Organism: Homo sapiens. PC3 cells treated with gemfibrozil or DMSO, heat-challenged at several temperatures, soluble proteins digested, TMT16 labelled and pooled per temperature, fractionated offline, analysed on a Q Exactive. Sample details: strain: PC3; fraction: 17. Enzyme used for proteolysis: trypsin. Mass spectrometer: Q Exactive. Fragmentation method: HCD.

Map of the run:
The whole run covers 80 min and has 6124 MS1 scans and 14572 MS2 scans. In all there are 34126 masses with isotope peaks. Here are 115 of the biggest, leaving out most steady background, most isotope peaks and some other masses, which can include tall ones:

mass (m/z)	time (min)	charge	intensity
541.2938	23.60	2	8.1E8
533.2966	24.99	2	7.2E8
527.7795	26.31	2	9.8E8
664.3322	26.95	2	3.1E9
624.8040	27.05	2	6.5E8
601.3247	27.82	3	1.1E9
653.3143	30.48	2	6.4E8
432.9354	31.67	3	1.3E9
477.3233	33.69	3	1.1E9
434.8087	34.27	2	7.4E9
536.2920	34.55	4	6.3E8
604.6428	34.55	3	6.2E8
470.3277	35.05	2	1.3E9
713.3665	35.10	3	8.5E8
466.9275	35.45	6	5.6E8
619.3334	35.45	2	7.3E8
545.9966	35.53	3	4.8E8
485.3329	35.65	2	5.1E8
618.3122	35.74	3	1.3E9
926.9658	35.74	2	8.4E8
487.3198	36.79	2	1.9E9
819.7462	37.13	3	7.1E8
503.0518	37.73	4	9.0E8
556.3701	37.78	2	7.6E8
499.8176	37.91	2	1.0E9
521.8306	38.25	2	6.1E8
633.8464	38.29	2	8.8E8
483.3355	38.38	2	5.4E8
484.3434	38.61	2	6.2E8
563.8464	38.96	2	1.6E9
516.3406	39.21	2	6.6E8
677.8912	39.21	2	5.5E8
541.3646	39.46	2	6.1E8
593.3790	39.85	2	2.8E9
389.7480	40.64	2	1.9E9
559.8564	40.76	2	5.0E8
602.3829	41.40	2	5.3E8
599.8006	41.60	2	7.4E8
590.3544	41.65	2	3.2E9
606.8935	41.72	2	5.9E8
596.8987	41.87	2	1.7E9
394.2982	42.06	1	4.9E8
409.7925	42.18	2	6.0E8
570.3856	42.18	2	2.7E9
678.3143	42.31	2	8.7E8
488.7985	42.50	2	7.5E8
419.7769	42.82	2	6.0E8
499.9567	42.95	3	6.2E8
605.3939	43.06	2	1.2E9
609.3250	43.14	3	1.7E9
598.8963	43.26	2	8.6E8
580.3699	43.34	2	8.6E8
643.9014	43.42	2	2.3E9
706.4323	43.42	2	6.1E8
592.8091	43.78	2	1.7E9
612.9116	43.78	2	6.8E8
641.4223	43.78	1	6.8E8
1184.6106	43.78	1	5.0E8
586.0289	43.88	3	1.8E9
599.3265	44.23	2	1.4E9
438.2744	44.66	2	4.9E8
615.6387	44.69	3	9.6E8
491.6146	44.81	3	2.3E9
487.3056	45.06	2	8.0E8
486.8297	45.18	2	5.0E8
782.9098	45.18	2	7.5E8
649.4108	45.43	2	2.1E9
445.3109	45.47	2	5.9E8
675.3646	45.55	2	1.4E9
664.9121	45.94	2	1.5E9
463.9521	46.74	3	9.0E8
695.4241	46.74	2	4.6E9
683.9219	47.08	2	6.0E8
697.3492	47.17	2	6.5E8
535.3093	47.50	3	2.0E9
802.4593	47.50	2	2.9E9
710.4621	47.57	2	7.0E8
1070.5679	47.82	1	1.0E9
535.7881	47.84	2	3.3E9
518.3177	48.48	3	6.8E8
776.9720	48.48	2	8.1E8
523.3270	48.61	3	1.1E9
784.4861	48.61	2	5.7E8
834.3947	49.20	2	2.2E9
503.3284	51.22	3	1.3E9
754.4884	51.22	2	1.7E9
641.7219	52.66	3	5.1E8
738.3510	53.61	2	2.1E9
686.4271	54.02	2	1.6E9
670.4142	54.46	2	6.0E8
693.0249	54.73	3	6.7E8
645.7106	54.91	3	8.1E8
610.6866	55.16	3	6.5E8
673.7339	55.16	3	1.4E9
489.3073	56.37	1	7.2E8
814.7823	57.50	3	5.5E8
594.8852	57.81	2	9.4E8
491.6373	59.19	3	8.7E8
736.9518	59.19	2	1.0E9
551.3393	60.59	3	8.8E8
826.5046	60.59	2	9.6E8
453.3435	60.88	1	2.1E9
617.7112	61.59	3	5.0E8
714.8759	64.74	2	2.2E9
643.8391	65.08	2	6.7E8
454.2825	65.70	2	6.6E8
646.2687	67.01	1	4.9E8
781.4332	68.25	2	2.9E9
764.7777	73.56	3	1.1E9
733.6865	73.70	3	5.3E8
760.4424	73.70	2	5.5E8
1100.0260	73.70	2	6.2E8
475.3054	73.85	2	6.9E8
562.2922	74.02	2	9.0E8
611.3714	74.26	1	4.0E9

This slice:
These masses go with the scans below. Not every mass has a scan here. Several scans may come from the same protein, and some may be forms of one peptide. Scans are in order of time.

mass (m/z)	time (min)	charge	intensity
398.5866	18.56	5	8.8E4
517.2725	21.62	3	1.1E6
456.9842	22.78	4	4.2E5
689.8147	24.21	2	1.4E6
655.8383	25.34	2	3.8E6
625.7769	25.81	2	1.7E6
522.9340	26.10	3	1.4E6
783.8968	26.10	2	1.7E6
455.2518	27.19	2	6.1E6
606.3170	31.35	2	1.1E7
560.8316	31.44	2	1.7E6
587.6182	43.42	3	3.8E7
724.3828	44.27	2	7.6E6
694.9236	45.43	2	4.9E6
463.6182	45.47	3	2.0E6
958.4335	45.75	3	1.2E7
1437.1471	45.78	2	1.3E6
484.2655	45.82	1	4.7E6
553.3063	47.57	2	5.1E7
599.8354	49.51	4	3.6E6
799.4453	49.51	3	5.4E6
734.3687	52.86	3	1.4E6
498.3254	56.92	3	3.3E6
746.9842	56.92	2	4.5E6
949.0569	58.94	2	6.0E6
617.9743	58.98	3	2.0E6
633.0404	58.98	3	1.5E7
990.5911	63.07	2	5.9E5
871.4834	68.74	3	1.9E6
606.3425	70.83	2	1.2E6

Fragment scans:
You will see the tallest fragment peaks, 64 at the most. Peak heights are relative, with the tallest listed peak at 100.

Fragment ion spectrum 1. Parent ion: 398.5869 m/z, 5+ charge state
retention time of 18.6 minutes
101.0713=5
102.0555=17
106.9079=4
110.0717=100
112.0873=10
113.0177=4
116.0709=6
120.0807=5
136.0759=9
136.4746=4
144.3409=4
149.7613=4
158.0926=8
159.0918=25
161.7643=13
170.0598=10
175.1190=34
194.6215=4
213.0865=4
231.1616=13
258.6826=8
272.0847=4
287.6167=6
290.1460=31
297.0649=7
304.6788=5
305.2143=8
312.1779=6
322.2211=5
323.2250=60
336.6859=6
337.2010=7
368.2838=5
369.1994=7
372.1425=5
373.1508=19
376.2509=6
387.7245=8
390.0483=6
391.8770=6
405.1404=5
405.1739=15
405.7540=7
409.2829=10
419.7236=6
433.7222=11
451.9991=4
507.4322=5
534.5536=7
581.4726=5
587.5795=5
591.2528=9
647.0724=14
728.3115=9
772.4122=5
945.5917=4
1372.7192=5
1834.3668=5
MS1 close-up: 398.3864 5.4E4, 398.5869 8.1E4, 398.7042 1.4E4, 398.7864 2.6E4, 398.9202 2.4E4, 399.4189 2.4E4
Fragment assignments: 175.1190: y1; 290.1460: y2; 405.1739: y3; 591.2528: y4; 728.3115: y5; 231.1616: b1++; 304.6788: b2++; 369.1994: b3++; 433.7222: b4++; 158.0926: y1-NH3; 287.6167: y4-NH3++; 101.0713: Q immonium; 102.0555: E immonium; 110.0717: H immonium; 112.0873: R-NH3 immonium; 159.0918: W immonium; 305.2143: tag ion
Hits:
1. (+304.21)-RM(+15.99)EEEQHHWDDR selected as M+1 99%

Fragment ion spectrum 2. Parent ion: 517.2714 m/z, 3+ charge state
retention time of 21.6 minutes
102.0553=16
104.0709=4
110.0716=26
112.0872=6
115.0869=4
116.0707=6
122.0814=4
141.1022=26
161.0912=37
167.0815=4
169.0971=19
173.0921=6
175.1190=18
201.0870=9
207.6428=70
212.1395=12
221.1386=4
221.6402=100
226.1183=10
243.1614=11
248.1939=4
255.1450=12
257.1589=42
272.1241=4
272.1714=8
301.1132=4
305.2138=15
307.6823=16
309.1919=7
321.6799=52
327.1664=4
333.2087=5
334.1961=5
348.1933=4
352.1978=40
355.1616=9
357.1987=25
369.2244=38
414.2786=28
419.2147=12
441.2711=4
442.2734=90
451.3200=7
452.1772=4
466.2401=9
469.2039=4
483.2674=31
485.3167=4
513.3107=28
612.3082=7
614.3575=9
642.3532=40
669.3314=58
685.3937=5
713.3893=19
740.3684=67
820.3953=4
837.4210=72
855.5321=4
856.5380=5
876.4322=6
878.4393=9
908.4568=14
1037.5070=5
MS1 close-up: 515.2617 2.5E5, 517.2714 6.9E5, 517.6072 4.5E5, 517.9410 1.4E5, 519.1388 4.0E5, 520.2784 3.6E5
Fragment assignments: 175.1190: y1; 272.1714: y2; 369.2244: y3; 483.2674: y4; 612.3082: y5; 669.3314: y6; 740.3684: y7; 837.4210: y8; 419.2147: y8++; 908.4568: y9; 1037.5070: y10; 442.2734: b1; 221.6402: b1++; 513.3107: b2; 257.1589: b2++; 642.3532: b3; 321.6799: b3++; 713.3893: b4; 357.1987: b4++; 255.1450: y2-NH3; 352.1978: y3-NH3; 466.2401: y4-NH3; 820.3953: y8-NH3; 348.1933: b4-H2O++; 414.2786: a1; 485.3167: a2; 614.3575: a3; 685.3937: a4; 141.1022: internal AP-CO; 169.0971: internal AP; 173.0921: internal AE-CO; 201.0870: internal AE; 226.1183: internal PAG; 272.1241: internal AEA; 301.1132: internal GEN; 355.1616: internal PAGE; 469.2039: internal PAGEN; 102.0553: E immonium; 110.0716: H immonium; 112.0872: R-NH3 immonium; 305.2138: tag ion
Hits:
1. (+304.21)-HAEAPAGENPPR 99%

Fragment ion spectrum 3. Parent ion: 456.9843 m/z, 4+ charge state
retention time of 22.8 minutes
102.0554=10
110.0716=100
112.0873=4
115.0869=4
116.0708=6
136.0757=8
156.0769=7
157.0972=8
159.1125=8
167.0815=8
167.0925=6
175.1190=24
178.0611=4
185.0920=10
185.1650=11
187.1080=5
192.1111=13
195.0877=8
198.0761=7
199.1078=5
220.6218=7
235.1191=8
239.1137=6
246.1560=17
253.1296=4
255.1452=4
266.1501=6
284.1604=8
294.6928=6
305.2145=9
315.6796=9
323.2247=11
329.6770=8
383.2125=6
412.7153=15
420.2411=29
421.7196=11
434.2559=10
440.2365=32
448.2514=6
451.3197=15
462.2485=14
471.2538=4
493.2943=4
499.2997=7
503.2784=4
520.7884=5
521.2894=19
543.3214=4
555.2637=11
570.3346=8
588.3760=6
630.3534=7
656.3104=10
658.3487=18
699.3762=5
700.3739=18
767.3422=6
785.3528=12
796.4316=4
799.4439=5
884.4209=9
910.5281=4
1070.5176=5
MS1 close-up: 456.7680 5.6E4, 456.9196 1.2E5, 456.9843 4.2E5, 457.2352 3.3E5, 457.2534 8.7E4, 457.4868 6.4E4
Fragment assignments: 175.1190: y1; 246.1560: y2; 383.2125: y3; 192.1111: y3++; 440.2365: y4; 220.6218: y4++; 555.2637: y5; 656.3104: y6; 785.3528: y7; 884.4209: y8; 1070.5176: y10; 420.2411: b1; 521.2894: b2; 658.3487: b3; 329.6770: b3++; 421.7196: b5++; 471.2538: b6++; 520.7884: b7++; 767.3422: y7-H2O; 503.2784: b2-H2O; 412.7153: b5-H2O++; 462.2485: b6-H2O++; 493.2943: a2; 630.3534: a3; 157.0972: internal PS-CO; 159.1125: internal SV-CO; 167.0815: internal PS-H2O; 167.0925: internal GH-CO; 185.0920: internal PS; 187.1080: internal SV; 195.0877: internal GH; 235.1191: internal HP; 239.1137: internal TH; 266.1501: internal PSV-H2O; 284.1604: internal PSV; 102.0554: E immonium; 110.0716: H immonium; 112.0873: R-NH3 immonium; 305.2145: tag ion
Hits:
1. (+304.21)-DTHPSVVETDGHAR 99%

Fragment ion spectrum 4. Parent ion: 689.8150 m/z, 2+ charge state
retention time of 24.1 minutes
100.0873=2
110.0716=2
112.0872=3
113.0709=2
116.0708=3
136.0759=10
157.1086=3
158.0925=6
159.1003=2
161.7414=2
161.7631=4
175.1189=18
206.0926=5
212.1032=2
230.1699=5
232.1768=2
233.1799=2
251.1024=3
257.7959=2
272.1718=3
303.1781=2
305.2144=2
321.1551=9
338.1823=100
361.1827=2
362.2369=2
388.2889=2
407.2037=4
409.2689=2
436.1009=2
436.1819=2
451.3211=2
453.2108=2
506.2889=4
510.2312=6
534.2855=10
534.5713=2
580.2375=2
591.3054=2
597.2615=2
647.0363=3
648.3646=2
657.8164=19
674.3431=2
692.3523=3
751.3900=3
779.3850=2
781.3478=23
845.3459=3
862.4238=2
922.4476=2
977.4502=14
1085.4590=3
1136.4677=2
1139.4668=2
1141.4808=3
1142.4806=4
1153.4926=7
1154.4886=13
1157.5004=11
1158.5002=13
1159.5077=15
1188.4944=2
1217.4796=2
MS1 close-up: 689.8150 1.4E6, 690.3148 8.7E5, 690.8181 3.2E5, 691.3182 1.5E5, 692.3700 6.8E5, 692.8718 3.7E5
Fragment assignments: 175.1189: y1; 338.1823: y2; 453.2108: y3; 845.3459: y7; 362.2369: b1; 534.2855: b3; 591.3054: b4; 692.3523: b5; 779.3850: b6; 157.1086: y1-H2O; 158.0925: y1-NH3; 321.1551: y2-NH3; 436.1819: y3-NH3; 781.3478: y7-CH4SO; 674.3431: b5-H2O; 862.4238: b7-CH4SO; 977.4502: b8-CH4SO; 506.2889: a3; 751.3900: a6; 657.8164: prec-CH4SO++; 112.0872: R-NH3 immonium; 136.0759: Y immonium; 305.2144: tag ion
Hits:
1. (+304.21)-GGDGTSM(+15.99)DYR 99%

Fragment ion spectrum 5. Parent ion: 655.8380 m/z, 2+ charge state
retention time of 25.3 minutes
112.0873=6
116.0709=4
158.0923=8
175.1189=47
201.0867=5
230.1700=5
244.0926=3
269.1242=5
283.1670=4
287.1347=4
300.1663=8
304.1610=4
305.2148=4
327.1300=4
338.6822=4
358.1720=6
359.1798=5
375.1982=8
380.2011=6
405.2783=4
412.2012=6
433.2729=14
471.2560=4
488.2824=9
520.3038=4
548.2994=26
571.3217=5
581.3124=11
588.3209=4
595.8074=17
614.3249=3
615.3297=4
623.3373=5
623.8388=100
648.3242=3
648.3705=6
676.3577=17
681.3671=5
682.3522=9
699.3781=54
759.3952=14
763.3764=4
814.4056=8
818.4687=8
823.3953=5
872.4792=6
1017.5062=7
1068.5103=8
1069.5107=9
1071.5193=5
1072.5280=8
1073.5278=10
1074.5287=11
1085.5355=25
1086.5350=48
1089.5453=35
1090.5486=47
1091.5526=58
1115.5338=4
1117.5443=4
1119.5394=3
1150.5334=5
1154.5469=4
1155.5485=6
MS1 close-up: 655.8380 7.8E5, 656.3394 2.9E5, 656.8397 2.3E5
Fragment assignments: 175.1189: y1; 304.1610: y2; 375.1982: y3; 488.2824: y4; 763.3764: y6; 433.2729: b1; 548.2994: b2; 676.3577: b3; 823.3953: b4; 158.0923: y1-NH3; 287.1347: y2-NH3; 358.1720: y3-NH3; 471.2560: y4-NH3; 571.3217: y5-CH4SO; 699.3781: y6-CH4SO; 814.4056: y7-CH4SO; 759.3952: b4-CH4SO; 872.4792: b5-CH4SO; 1119.5394: b7-NH3; 405.2783: a1; 520.3038: a2; 623.8388: prec-CH4SO++; 112.0873: R-NH3 immonium; 305.2148: tag ion
Hits:
1. (+304.21)-QDQM(+15.99)IAER 99%

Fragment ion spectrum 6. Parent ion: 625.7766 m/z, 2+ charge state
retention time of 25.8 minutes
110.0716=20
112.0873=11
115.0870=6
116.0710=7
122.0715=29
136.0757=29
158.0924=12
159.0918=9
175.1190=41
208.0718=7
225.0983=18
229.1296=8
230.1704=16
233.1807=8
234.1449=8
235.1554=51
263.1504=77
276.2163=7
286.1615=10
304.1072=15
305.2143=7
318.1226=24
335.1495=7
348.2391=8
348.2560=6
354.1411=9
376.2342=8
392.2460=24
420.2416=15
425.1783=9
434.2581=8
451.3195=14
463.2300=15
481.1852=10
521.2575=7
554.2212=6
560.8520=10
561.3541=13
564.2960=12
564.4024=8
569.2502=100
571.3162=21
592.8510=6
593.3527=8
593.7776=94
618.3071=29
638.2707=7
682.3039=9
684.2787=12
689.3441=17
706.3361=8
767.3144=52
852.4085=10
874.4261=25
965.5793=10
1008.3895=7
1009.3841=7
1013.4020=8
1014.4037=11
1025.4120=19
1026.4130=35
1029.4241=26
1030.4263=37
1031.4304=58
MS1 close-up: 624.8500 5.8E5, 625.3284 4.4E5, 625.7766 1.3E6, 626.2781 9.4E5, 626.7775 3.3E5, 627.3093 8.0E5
Fragment assignments: 175.1190: y1; 335.1495: y2; 569.2502: y4; 684.2787: y5; 420.2416: b1; 682.3039: b3; 158.0924: y1-NH3; 318.1226: y2-NH3; 481.1852: y3-NH3; 767.3144: y6-CH4SO; 618.3071: b3-CH4SO; 689.3441: b4-CH4SO; 852.4085: b5-CH4SO; 392.2460: a1; 593.7776: prec-CH4SO++; 112.0873: R-NH3 immonium; 136.0757: Y immonium; 305.2143: tag ion
Hits:
1. (+304.21)-DM(+15.99)DAYC(+57.02)R 98%

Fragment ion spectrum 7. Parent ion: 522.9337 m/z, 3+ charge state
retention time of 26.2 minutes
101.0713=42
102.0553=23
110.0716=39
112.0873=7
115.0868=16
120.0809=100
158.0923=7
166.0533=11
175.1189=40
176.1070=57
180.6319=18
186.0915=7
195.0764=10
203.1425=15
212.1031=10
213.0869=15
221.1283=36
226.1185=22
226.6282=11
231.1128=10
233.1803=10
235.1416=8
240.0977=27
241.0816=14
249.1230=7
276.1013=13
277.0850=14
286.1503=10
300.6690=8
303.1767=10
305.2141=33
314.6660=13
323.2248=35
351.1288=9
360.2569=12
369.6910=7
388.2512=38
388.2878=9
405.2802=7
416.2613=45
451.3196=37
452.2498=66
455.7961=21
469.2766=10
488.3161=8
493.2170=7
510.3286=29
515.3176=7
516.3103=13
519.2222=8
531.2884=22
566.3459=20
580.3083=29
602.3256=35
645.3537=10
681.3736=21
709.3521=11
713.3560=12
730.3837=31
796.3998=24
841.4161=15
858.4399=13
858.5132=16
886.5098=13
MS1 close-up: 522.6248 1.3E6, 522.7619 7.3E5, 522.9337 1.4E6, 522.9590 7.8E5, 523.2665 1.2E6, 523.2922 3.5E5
Fragment assignments: 175.1189: y1; 303.1767: y2; 416.2613: y3; 531.2884: y4; 602.3256: y5; 730.3837: y6; 858.4399: y7; 452.2498: b1; 580.3083: b2; 709.3521: b3; 158.0923: y1-NH3; 286.1503: y2-NH3; 713.3560: y6-NH3; 841.4161: y7-NH3; 516.3103: b2-CH4SO; 645.3537: b3-CH4SO; 101.0713: Q immonium; 102.0553: E immonium; 112.0873: R-NH3 immonium; 305.2141: tag ion
Hits:
1. (+304.21)-M(+15.99)QEQQADLQR 99%

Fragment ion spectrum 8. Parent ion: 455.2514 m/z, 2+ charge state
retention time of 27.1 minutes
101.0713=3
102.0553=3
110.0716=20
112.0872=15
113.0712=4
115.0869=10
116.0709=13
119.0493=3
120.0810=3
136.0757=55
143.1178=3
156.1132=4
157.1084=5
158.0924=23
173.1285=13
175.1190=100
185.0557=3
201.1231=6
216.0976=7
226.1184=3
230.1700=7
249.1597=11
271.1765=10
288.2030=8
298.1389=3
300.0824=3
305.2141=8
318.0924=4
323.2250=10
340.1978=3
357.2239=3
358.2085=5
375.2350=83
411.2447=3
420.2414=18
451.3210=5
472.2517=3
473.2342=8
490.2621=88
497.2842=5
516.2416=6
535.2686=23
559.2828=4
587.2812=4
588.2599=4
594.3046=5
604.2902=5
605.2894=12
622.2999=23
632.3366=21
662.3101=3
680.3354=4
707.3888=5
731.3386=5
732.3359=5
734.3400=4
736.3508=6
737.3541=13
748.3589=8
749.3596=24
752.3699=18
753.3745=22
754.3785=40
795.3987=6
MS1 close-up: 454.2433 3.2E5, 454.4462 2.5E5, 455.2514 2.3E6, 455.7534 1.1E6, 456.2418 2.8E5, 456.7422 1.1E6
Fragment assignments: 175.1190: y1; 288.2030: y2; 375.2350: y3; 753.3745: y6; 535.2686: b4; 622.2999: b5; 157.1084: y1-H2O; 158.0924: y1-NH3; 271.1765: y2-NH3; 357.2239: y3-H2O; 358.2085: y3-NH3; 736.3508: y6-NH3; 604.2902: b5-H2O; 173.1285: internal SL-CO; 201.1231: internal SL; 216.0976: internal TN; 112.0872: R-NH3 immonium; 136.0757: Y immonium
Hits:
1. RTNYSLR 85%

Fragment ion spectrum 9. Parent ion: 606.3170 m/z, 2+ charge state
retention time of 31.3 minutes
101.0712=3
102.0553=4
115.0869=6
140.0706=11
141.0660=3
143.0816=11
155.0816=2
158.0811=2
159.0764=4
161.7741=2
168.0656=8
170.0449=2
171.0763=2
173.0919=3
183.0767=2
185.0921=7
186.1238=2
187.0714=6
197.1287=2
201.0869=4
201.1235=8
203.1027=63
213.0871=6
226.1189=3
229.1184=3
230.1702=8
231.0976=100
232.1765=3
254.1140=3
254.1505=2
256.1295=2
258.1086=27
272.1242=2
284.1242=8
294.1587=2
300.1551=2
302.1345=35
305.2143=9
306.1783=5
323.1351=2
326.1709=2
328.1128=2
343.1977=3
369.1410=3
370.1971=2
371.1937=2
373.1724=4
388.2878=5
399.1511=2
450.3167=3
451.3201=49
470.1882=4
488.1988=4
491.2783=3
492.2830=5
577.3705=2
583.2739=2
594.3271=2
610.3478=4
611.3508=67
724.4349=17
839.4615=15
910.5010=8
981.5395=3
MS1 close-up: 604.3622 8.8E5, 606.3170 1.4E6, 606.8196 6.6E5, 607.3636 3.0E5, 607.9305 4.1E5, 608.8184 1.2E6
Fragment assignments: 451.3201: y1; 611.3508: y2; 724.4349: y3; 839.4615: y4; 910.5010: y5; 981.5395: y6; 231.0976: b2; 302.1345: b3; 373.1724: b4; 488.1988: b5; 594.3271: y2-NH3; 213.0871: b2-H2O; 284.1242: b3-H2O; 470.1882: b5-H2O; 583.2739: b6-H2O; 203.1027: a2; 115.0869: internal AA-CO; 143.0816: internal AA; 159.0764: internal AD-CO; 173.0919: internal EA-CO; 183.0767: internal EA-H2O; 187.0714: internal AD; 201.0869: internal EA; 201.1235: internal DL-CO; 229.1184: internal DL; 254.1140: internal EAA-H2O; 258.1086: internal AAD; 272.1242: internal EAA; 300.1551: internal ADL; 371.1937: internal AADL; 102.0553: E immonium; 305.2143: tag ion
Hits:
1. TEAADLC(+57.02)K(+304.21) 99%

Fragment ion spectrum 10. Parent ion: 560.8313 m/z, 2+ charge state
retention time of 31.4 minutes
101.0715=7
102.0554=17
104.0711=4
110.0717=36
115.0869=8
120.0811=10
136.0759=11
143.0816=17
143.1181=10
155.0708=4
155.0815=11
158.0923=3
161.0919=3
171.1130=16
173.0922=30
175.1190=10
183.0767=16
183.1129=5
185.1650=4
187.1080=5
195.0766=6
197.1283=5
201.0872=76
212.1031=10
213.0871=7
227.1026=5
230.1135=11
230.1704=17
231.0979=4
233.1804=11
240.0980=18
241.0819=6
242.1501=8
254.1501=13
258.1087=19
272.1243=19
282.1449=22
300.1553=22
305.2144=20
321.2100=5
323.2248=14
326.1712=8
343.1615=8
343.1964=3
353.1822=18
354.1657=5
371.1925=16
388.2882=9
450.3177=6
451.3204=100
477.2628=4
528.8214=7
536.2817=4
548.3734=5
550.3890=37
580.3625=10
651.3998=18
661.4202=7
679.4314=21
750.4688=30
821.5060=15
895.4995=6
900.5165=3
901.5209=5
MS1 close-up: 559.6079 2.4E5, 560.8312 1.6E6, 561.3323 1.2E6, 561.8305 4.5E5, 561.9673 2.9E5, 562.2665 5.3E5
Fragment assignments: 451.3204: y1; 550.3890: y2; 679.4314: y3; 750.4688: y4; 821.5060: y5; 201.0872: b2; 300.1553: b3; 371.1925: b4; 661.4202: y3-H2O; 183.0767: b2-H2O; 282.1449: b3-H2O; 353.1822: b4-H2O; 102.0554: a1; 173.0922: a2; 343.1964: a4; 115.0869: internal AA-CO; 143.0816: internal AA; 143.1181: internal AV-CO; 171.1130: internal AV; 242.1501: internal AVA; 272.1243: internal AAE; 305.2144: tag ion
Hits:
1. EAVAAEVK(+304.21) 99%

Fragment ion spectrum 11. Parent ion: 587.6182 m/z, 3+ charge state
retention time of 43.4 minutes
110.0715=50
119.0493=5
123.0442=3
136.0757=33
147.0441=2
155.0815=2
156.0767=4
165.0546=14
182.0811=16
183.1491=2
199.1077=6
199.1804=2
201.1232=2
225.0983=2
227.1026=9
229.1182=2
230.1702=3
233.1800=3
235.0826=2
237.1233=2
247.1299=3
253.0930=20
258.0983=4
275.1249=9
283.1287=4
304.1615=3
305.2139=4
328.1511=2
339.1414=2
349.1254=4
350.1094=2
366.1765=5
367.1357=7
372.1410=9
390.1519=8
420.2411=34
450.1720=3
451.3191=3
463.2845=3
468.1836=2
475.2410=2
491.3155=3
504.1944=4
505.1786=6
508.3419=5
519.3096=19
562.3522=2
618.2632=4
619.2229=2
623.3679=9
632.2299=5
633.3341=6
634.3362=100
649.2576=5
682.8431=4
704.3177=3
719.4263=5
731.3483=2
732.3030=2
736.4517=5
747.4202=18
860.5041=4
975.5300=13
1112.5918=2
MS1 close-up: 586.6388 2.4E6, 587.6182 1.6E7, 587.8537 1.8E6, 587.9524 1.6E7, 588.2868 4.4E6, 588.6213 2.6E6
Fragment assignments: 182.0811: y1; 283.1287: y2; 649.2576: y5; 420.2411: b1; 519.3096: b2; 634.3362: b3; 747.4202: b4; 860.5041: b5; 975.5300: b6; 1112.5918: b7; 682.8431: b9++; 632.2299: y5-NH3; 731.3483: b10-NH3++; 491.3155: a2; 719.4263: a4; 201.1232: internal DI-CO; 225.0983: internal DH-CO; 229.1182: internal DI; 247.1299: internal HH-CO; 253.0930: internal DH; 275.1249: internal HH; 366.1765: internal IDH; 367.1357: internal HDN; 390.1519: internal DHH; 468.1836: internal HDNT; 504.1944: internal HHDN; 505.1786: internal DHHD; 110.0715: H immonium; 136.0757: Y immonium; 305.2139: tag ion
Hits:
1. (+304.21)-DVDIIDHHDNTY 99%

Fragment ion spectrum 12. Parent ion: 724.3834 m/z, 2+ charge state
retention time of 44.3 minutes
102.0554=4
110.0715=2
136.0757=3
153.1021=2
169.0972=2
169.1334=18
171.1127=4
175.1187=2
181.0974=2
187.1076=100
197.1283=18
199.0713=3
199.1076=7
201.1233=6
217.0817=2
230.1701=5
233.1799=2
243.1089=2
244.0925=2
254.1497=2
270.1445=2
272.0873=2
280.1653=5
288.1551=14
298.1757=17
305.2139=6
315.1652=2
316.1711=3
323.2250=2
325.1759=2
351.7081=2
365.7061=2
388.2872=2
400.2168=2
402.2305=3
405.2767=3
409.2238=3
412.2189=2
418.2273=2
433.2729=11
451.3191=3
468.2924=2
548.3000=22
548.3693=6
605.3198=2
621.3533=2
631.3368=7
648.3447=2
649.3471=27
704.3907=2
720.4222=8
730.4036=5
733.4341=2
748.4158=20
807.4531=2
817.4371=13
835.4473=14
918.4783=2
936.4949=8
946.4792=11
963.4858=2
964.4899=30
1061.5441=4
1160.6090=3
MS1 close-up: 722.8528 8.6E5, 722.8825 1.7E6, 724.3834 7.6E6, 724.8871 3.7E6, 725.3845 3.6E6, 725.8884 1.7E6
Fragment assignments: 187.1076: y2; 288.1551: y3; 433.2729: b1; 548.3000: b2; 649.3471: b3; 748.4158: b4; 835.4473: b5; 964.4899: b6; 1061.5441: b7; 1160.6090: b8; 169.0972: y2-H2O; 270.1445: y3-H2O; 631.3368: b3-H2O; 730.4036: b4-H2O; 817.4371: b5-H2O; 946.4792: b6-H2O; 405.2767: a1; 621.3533: a3; 720.4222: a4; 807.4531: a5; 936.4949: a6; 169.1334: internal PV-CO; 171.1127: internal TP-CO; 181.0974: internal TP-H2O; 197.1283: internal PV; 199.0713: internal DT-H2O; 199.1076: internal TP; 201.1233: internal TV; 217.0817: internal DT; 280.1653: internal PVT-H2O; 298.1757: internal PVT; 102.0554: E immonium; 305.2139: tag ion
Hits:
1. (+304.21)-QDTVSEPVTPA 99%

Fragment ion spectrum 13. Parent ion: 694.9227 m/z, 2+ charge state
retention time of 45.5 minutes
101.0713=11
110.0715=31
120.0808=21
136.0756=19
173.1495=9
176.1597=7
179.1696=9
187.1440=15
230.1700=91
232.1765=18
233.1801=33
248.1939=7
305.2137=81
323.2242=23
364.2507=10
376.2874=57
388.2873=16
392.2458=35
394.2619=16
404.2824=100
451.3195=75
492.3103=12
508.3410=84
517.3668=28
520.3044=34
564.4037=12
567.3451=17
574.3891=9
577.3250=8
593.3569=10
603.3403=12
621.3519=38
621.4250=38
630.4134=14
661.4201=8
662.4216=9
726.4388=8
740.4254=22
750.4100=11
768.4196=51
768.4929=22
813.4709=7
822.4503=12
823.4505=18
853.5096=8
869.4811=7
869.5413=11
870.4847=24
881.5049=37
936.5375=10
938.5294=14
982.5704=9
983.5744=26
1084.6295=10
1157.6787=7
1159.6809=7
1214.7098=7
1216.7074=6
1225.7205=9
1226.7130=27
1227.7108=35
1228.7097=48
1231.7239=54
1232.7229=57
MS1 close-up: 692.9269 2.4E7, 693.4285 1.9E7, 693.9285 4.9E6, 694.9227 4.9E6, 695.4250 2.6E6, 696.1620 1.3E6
Fragment assignments: 451.3195: y1; 508.3410: y2; 621.4250: y3; 768.4929: y4; 869.5413: y5; 392.2458: b1; 520.3044: b2; 621.3519: b3; 768.4196: b4; 881.5049: b5; 938.5294: b6; 603.3403: b3-H2O; 750.4100: b4-H2O; 364.2507: a1; 492.3103: a2; 593.3569: a3; 740.4254: a4; 853.5096: a5; 101.0713: Q immonium; 120.0808: F immonium; 305.2137: tag ion
Hits:
1. (+304.21)-SQTFLGK(+304.21) 99%

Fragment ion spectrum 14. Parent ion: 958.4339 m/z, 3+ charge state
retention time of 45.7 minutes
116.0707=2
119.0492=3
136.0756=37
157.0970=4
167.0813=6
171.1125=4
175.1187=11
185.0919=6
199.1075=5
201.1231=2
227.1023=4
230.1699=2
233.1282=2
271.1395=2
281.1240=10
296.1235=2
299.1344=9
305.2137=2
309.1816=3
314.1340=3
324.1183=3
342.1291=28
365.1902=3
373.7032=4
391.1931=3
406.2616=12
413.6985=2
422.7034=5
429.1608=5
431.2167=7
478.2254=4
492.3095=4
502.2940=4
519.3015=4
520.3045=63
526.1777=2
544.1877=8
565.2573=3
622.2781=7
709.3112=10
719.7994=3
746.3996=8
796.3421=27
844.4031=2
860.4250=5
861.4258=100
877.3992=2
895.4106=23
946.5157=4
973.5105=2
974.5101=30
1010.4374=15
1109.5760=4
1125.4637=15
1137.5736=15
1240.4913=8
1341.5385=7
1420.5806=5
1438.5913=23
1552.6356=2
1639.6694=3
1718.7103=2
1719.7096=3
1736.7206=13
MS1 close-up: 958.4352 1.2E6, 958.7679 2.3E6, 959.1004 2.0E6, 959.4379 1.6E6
Fragment assignments: 175.1187: y1; 391.1931: y3; 478.2254: y4; 565.2573: y5; 622.2781: y6; 709.3112: y7; 796.3421: y8; 895.4106: y9; 1010.4374: y10; 1125.4637: y11; 1240.4913: y12; 1341.5385: y13; 1438.5913: y14; 719.7994: y14++; 1552.6356: y15; 1639.6694: y16; 1736.7206: y17; 406.2616: b1; 520.3045: b2; 746.3996: b4; 861.4258: b5; 974.5101: b6; 1137.5736: b7; 877.3992: y9-H2O; 1420.5806: y14-H2O; 1718.7103: y17-H2O; 502.2940: b2-H2O; 844.4031: b5-NH3; 492.3095: a2; 946.5157: a6; 1109.5760: a7; 157.0970: internal PS-CO; 167.0813: internal PS-H2O; 171.1125: internal PT-CO; 185.0919: internal PS; 199.1075: internal PT; 227.1023: internal PE; 281.1240: internal PSN-H2O; 296.1235: internal PTD-H2O; 299.1344: internal PSN; 314.1340: internal PTD; 324.1183: internal PED-H2O; 342.1291: internal PED; 429.1608: internal PTDD; 544.1877: internal PTDDD; 136.0756: Y immonium; 305.2137: tag ion; 1719.7096: y17-H2O 13C
Hits:
1. (+304.21)-TNPEDIYPSNPTDDDVSSGSSSER 99%

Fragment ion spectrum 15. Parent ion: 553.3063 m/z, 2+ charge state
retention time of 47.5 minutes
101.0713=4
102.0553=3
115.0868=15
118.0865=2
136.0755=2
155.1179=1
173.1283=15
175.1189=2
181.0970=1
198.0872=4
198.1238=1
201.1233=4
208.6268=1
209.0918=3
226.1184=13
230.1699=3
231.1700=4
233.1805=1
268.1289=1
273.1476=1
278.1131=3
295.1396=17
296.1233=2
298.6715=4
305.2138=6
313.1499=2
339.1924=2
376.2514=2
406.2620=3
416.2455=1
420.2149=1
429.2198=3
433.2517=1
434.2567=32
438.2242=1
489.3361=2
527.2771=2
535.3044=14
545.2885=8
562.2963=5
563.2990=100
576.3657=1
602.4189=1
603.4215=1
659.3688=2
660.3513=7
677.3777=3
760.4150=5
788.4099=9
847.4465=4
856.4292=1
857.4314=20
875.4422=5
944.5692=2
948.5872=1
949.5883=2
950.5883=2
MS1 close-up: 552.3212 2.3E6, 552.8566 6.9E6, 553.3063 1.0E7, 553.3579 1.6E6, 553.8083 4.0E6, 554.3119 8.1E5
Fragment assignments: 118.0865: y1; 231.1700: y2; 434.2567: b1; 563.2990: b2; 660.3513: b3; 788.4099: b4; 875.4422: b5; 545.2885: b2-H2O; 857.4314: b5-H2O; 406.2620: a1; 535.3044: a2; 760.4150: a4; 847.4465: a5; 173.1283: internal SI-CO; 198.1238: internal PQ-CO; 201.1233: internal SI; 226.1184: internal PQ; 295.1396: internal PQS-H2O; 313.1499: internal PQS; 101.0713: Q immonium; 102.0553: E immonium; 305.2138: tag ion
Hits:
1. (+304.21)-EEPQSIV 98%

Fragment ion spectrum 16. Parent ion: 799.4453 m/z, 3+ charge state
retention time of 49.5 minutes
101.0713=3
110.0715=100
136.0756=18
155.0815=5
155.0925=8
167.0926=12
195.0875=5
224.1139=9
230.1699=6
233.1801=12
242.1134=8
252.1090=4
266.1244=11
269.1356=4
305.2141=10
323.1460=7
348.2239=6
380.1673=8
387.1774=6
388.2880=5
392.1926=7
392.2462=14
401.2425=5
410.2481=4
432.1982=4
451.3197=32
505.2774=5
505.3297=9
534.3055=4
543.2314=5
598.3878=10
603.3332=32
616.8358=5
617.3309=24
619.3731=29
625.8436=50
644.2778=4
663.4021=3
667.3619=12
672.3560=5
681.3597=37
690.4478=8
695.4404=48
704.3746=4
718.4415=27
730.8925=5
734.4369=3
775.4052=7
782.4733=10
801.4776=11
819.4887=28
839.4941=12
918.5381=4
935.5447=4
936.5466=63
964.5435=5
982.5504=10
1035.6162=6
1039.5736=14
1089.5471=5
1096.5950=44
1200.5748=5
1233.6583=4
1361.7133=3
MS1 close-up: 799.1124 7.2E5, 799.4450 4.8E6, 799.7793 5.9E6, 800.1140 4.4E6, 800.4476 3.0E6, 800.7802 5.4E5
Fragment assignments: 451.3197: y1; 598.3878: y2; 695.4404: y3; 348.2239: y3++; 782.4733: y4; 839.4941: y5; 936.5466: y6; 1035.6162: y7; 392.2462: b1; 505.3297: b2; 619.3731: b3; 718.4415: b4; 819.4887: b5; 982.5504: b6; 1039.5736: b7; 1096.5950: b8; 1233.6583: b9; 617.3309: b9++; 1361.7133: b10; 681.3597: b10++; 730.8925: b11++; 918.5381: y6-H2O; 801.4776: b5-H2O; 964.5435: b6-H2O; 672.3560: b10-H2O++; 690.4478: a4; 155.0815: internal PG; 167.0926: internal GH-CO; 195.0875: internal GH; 242.1134: internal PGS; 252.1090: internal GGH; 266.1244: internal HQ; 323.1460: internal GHQ; 380.1673: internal GGHQ; 101.0713: Q immonium; 110.0715: H immonium; 136.0756: Y immonium; 305.2141: tag ion
Hits:
1. (+304.21)-SLNVTYGGHQVPGSPFK(+304.21) 99%

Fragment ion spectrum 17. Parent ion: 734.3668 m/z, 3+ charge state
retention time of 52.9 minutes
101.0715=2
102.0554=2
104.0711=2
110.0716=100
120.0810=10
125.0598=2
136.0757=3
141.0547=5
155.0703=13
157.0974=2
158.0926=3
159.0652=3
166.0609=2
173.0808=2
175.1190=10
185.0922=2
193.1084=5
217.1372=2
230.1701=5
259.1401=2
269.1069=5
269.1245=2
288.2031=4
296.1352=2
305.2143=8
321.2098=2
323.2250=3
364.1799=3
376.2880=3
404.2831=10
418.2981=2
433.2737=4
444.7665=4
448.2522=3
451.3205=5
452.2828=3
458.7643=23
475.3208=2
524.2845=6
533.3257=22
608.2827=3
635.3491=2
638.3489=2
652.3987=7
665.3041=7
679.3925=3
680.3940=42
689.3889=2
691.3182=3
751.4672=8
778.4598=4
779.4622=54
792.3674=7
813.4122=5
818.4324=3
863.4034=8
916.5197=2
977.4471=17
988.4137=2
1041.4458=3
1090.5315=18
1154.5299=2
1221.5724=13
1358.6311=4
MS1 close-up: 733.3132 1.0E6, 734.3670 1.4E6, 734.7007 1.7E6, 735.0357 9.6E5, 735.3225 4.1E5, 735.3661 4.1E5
Fragment assignments: 175.1190: y1; 448.2522: y4; 608.2827: y5; 1041.4458: y9; 1154.5299: y10; 404.2831: b1; 533.3257: b2; 680.3940: b3; 779.4622: b4; 916.5197: b5; 458.7643: b5++; 524.2845: b6++; 158.0926: y1-NH3; 259.1401: y2-NH3; 296.1352: y5-NH3++; 691.3182: y6-CH4SO; 792.3674: y7-CH4SO; 863.4034: y8-CH4SO; 977.4471: y9-CH4SO; 1090.5315: y10-CH4SO; 1221.5724: y11-CH4SO; 1358.6311: y12-CH4SO; 376.2880: a1; 652.3987: a3; 751.4672: a4; 269.1069: internal HM; 102.0554: E immonium; 110.0716: H immonium; 120.0810: F immonium; 305.2143: tag ion
Hits:
1. (+304.21)-VEFVHMLNATM(+15.99)C(+57.02)ATTR 99%

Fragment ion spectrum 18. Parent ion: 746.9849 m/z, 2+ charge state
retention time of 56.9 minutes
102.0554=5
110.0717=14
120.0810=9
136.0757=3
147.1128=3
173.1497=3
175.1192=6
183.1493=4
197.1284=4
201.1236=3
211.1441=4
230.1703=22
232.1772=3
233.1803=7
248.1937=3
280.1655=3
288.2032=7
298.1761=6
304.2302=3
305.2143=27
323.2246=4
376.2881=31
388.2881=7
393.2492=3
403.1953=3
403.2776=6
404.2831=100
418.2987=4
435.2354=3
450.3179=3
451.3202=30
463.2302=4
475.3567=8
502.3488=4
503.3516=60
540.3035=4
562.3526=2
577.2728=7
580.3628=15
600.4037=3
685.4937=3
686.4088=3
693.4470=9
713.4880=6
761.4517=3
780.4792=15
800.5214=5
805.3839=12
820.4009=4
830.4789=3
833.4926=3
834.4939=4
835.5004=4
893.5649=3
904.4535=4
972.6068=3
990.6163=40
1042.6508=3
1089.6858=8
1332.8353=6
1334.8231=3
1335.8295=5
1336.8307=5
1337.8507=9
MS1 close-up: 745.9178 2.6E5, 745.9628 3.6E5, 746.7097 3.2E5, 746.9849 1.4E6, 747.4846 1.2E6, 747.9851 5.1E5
Fragment assignments: 451.3202: y1; 580.3628: y2; 693.4470: y3; 780.4792: y4; 893.5649: y5; 990.6163: y6; 1089.6858: y7; 404.2831: b1; 503.3516: b2; 600.4037: b3; 713.4880: b4; 800.5214: b5; 1042.6508: b7; 562.3526: y2-H2O; 972.6068: y6-H2O; 376.2881: a1; 475.3567: a2; 685.4937: a4; 183.1493: internal PL-CO; 197.1284: internal VP; 201.1236: internal LS; 211.1441: internal PL; 280.1655: internal PLS-H2O; 298.1761: internal PLS; 540.3035: internal PLSLE; 102.0554: E immonium; 305.2143: tag ion
Hits:
1. (+304.21)-VVPLSLEK(+304.21) 99%

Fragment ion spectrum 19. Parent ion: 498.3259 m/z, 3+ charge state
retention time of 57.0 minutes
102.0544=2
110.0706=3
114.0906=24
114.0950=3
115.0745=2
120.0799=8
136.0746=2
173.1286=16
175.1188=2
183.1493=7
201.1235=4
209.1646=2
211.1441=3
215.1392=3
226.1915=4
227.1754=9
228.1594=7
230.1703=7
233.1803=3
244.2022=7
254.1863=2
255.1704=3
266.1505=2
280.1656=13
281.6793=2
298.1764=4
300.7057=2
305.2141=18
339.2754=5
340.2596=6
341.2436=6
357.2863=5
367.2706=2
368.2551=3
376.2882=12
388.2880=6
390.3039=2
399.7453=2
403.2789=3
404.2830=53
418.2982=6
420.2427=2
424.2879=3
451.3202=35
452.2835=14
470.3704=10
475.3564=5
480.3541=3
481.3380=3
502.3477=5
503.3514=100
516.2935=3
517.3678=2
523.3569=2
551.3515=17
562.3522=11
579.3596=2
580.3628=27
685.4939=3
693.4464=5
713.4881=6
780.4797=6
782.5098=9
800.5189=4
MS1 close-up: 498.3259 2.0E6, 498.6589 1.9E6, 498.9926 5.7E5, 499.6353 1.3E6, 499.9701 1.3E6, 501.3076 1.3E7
The same neutral mass as scan 18, at another charge and at about the same time. Shared peaks include scan 18's b1, b2, b4, b5, y1, y2, y3 and y4.
Fragment assignments: 451.3202: y1; 580.3628: y2; 693.4464: y3; 780.4797: y4; 404.2830: b1; 503.3514: b2; 713.4881: b4; 800.5189: b5; 562.3522: y2-H2O; 281.6793: y2-H2O++; 782.5098: b5-H2O; 376.2882: a1; 475.3564: a2; 685.4939: a4; 173.1286: internal LS-CO; 183.1493: internal PL-CO; 201.1235: internal LS; 211.1441: internal PL; 280.1656: internal PLS-H2O; 298.1764: internal PLS; 102.0544: E immonium; 305.2141: tag ion
Hits:
1. (+304.21)-VVPLSLEK(+304.21) 99%

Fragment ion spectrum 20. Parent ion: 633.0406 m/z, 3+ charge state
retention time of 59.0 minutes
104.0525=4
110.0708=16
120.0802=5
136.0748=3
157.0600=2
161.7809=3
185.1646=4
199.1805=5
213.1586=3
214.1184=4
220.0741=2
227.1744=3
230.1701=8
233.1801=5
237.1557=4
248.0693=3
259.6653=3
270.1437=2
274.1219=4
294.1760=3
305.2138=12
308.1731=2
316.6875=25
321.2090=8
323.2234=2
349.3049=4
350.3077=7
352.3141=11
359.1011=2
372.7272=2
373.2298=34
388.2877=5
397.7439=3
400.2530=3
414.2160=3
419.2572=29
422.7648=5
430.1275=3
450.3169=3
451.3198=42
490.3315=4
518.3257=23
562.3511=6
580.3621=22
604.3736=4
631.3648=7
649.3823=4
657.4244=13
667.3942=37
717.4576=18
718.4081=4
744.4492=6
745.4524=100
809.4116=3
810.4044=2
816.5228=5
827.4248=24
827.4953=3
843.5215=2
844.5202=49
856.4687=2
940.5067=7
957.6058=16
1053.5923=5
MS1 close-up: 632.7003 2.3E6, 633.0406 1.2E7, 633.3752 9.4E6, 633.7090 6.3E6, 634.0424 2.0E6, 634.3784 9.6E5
Fragment assignments: 451.3198: y1; 580.3621: y2; 667.3942: y3; 827.4248: y4; 414.2160: y4++; 940.5067: y5; 1053.5923: y6; 419.2572: b1; 518.3257: b2; 745.4524: b4; 844.5202: b5; 957.6058: b6; 562.3511: y2-H2O; 649.3823: y3-H2O; 809.4116: y4-H2O; 810.4044: y4-NH3; 827.4953: b5-NH3; 490.3315: a2; 604.3736: a3; 717.4576: a4; 816.5228: a5; 185.1646: internal LV-CO; 199.1805: internal LL-CO; 213.1586: internal LV; 214.1184: internal VN; 220.0741: internal C(+57.02)S-CO; 227.1744: internal LL; 248.0693: internal C(+57.02)S; 274.1219: internal LC(+57.02); 305.2138: tag ion
Hits:
1. (+304.21)-NVNLVLLC(+57.02)SEK(+304.21) 99%

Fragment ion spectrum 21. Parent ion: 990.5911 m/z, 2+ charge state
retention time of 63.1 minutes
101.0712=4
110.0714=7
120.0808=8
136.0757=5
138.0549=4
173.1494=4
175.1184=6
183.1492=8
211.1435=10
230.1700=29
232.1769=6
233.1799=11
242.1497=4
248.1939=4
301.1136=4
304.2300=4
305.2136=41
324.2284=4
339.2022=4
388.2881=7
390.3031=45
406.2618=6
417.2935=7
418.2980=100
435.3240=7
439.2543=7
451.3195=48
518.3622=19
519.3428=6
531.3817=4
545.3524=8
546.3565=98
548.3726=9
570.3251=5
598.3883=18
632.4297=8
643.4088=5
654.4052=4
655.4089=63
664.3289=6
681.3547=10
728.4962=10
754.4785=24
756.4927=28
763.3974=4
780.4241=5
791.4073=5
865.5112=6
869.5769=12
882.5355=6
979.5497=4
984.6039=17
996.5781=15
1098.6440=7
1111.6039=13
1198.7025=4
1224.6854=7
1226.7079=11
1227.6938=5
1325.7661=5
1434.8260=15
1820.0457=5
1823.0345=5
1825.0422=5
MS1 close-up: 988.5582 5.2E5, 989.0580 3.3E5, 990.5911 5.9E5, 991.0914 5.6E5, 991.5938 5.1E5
Fragment assignments: 451.3195: y1; 598.3883: y2; 655.4089: y3; 754.4785: y4; 882.5355: y5; 996.5781: y6; 1111.6039: y7; 1224.6854: y8; 1434.8260: y10; 418.2980: b1; 546.3565: b2; 643.4088: b3; 756.4927: b4; 869.5769: b5; 984.6039: b6; 1098.6440: b7; 1226.7079: b8; 1325.7661: b9; 865.5112: y5-NH3; 979.5497: y6-NH3; 390.3031: a1; 518.3622: a2; 728.4962: a4; 1198.7025: a8; 183.1492: internal PL-CO; 211.1435: internal PL; 324.2284: internal PLL; 339.2022: internal QPL; 439.2543: internal PLLD; 681.3547: internal PLLDNQ; 101.0712: Q immonium; 120.0808: F immonium; 305.2136: tag ion
Hits:
1. (+304.21)-LQPLLDNQVGFK(+304.21) 99%

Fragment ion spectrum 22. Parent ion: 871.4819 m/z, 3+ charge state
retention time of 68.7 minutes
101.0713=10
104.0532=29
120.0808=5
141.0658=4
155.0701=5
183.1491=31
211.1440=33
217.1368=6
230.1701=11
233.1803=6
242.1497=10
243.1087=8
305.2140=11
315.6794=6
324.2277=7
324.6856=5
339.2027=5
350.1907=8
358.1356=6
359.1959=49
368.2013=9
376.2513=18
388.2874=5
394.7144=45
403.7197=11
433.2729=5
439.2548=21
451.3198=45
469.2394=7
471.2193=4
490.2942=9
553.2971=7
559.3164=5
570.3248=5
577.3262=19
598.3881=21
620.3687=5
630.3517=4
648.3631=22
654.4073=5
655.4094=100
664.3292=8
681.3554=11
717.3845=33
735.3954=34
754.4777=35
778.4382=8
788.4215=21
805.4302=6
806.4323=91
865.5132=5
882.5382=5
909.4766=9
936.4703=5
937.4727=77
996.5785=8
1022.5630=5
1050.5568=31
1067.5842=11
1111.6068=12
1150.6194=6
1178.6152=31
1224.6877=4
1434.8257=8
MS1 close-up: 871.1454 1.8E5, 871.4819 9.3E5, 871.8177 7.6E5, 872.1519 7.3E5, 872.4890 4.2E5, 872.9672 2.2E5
Compared with scan 21, this peptide measures about 632.26 Da heavier. Shared peaks include that scan's y2, y3, y4, y5, y6, y7, y8 and y10. Shifted by that mass: that scan's b1 to 1050.5568 (b9 here), b2 to 1178.6152 (b10 here).
Fragment assignments: 451.3198: y1; 598.3881: y2; 655.4094: y3; 754.4777: y4; 882.5382: y5; 996.5785: y6; 1111.6068: y7; 1224.6877: y8; 1434.8257: y10; 376.2513: b1; 433.2729: b2; 490.2942: b3; 577.3262: b4; 648.3631: b5; 735.3954: b6; 806.4323: b7; 937.4727: b8; 1050.5568: b9; 1178.6152: b10; 865.5132: y5-NH3; 559.3164: b4-H2O; 630.3517: b5-H2O; 717.3845: b6-H2O; 788.4215: b7-H2O; 620.3687: a5; 778.4382: a7; 909.4766: a8; 1022.5630: a9; 1150.6194: a10; 183.1491: internal PL-CO; 211.1440: internal PL; 242.1497: internal LQ; 243.1087: internal NQ; 324.2277: internal PLL; 339.2027: internal LQP; 358.1356: internal DNQ; 439.2548: internal PLLD; 471.2193: internal LDNQ; 553.2971: internal PLLDN; 681.3554: internal PLLDNQ; 101.0713: Q immonium; 104.0532: M immonium; 120.0808: F immonium; 305.2140: tag ion
Hits:
1. (+304.21)-AGGSASAMLQPLLDNQVGFK(+304.21) 99%

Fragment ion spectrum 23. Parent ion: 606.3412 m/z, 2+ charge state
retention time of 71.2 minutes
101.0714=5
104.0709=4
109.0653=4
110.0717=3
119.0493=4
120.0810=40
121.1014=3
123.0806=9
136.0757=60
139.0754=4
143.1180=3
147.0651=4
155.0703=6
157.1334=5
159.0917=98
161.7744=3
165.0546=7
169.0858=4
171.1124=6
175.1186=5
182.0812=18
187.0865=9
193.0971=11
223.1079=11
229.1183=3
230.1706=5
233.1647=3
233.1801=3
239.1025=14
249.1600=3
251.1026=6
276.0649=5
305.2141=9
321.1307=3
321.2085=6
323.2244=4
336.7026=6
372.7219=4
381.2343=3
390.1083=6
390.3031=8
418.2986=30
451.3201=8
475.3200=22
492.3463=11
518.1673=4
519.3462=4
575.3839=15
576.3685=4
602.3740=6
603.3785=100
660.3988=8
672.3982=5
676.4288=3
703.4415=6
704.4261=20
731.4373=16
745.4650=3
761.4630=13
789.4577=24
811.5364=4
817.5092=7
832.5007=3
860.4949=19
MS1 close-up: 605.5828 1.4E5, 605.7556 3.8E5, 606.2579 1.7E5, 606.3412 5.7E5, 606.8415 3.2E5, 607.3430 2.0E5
Fragment assignments: 182.0812: y1; 239.1025: y2; 418.2986: b1; 475.3200: b2; 603.3785: b3; 789.4577: b4; 860.4949: b5; 390.3031: a1; 575.3839: a3; 761.4630: a4; 832.5007: a5; 143.1180: internal IG-CO; 171.1124: internal IG; 101.0714: Q immonium; 136.0757: Y immonium; 159.0917: W immonium; 305.2141: tag ion
Hits:
1. (+304.21)-LGQWAIGY 99%

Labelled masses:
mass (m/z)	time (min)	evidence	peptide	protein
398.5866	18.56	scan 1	(+304.21)-RM(+15.99)EEEQHHWDDR selected as M+1	ZFR
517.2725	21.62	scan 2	(+304.21)-HAEAPAGENPPR	CRACD
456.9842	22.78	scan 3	(+304.21)-DTHPSVVETDGHAR	ARHGEF5
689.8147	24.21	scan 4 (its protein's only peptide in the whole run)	(+304.21)-GGDGTSM(+15.99)DYR	RBM6 (rests on one peptide)
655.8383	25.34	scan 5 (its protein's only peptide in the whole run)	(+304.21)-QDQM(+15.99)IAER	ZFYVE19 (rests on one peptide)
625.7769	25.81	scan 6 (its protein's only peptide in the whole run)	(+304.21)-DM(+15.99)DAYC(+57.02)R	ITGB1 (rests on one peptide)
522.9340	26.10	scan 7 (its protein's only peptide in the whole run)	(+304.21)-M(+15.99)QEQQADLQR	DCTN1 (rests on one peptide)
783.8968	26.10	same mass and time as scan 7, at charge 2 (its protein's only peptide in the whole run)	(+304.21)-M(+15.99)QEQQADLQR	DCTN1 (rests on one peptide)
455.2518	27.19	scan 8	RTNYSLR	CRACD
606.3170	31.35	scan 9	TEAADLC(+57.02)K(+304.21)	CD44
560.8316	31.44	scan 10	EAVAAEVK(+304.21)	HMGN5
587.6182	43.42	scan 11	(+304.21)-DVDIIDHHDNTY	FLNA
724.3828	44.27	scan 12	(+304.21)-QDTVSEPVTPA	ZFR
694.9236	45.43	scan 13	(+304.21)-SQTFLGK(+304.21)	ARHGEF5 (or a close relative)
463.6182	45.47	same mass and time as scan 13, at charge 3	(+304.21)-SQTFLGK(+304.21)	ARHGEF5 (or a close relative)
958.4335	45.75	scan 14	(+304.21)-TNPEDIYPSNPTDDDVSSGSSSER	CD44
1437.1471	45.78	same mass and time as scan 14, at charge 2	(+304.21)-TNPEDIYPSNPTDDDVSSGSSSER	CD44
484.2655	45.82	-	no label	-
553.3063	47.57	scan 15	(+304.21)-EEPQSIV	HMGN5 (or a close relative)
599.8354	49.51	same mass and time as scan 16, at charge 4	(+304.21)-SLNVTYGGHQVPGSPFK(+304.21)	FLNA
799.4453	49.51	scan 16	(+304.21)-SLNVTYGGHQVPGSPFK(+304.21)	FLNA
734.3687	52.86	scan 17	(+304.21)-VEFVHMLNATM(+15.99)C(+57.02)ATTR	SARS1
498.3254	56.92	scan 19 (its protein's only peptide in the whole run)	(+304.21)-VVPLSLEK(+304.21)	GPRIN1 (rests on one peptide)
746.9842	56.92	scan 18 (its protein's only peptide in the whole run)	(+304.21)-VVPLSLEK(+304.21)	GPRIN1 (rests on one peptide)
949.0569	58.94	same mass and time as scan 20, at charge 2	(+304.21)-NVNLVLLC(+57.02)SEK(+304.21)	ZFR
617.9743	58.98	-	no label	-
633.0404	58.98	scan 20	(+304.21)-NVNLVLLC(+57.02)SEK(+304.21)	ZFR
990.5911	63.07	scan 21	(+304.21)-LQPLLDNQVGFK(+304.21)	PSMB1
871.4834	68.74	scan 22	(+304.21)-AGGSASAMLQPLLDNQVGFK(+304.21)	PSMB1
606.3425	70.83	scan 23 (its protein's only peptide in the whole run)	(+304.21)-LGQWAIGY	CBL (or a close relative) (rests on one peptide)

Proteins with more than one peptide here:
- Scans 1, 12 and 20: 3 peptides of Zinc finger RNA-binding protein (ZFR, Q96KR1). These scans cover residues 542-552, 670-681 and 805-815 of its 1074 residues.
- Scans 2 and 8: 2 peptides of Capping protein-inhibiting regulator of actin dynamics (CRACD, Q6ZU35). These scans cover residues 629-640 and 851-857 of its 1233 residues.
- Scans 3 and 13: 2 peptides of Rho guanine nucleotide exchange factor 5 (ARHGEF5, Q12774). These scans cover residues 345-351 and 734-747 of its 1597 residues. 1 of the peptides could also come from a close relative.
- Scans 9 and 14: 2 peptides of CD44 antigen (CD44, P16070). These scans cover residues 47-54 and 163-186 of its 742 residues.
- Scans 10 and 15: 2 peptides of High mobility group nucleosome-binding domain-containing protein 5 (HMGN5, P82970). These scans cover residues 117-124 and 276-282 of its 282 residues. 1 of the peptides could also come from a close relative.
- Scans 11 and 16: 2 peptides of Filamin-A (FLNA, P21333). These scans cover residues 922-933 and 1423-1439 of its 2647 residues.
- Scans 21 and 22: 2 peptides of Proteasome subunit beta type-1 (PSMB1, P20618). These scans cover residues 165-184 of its 241 residues.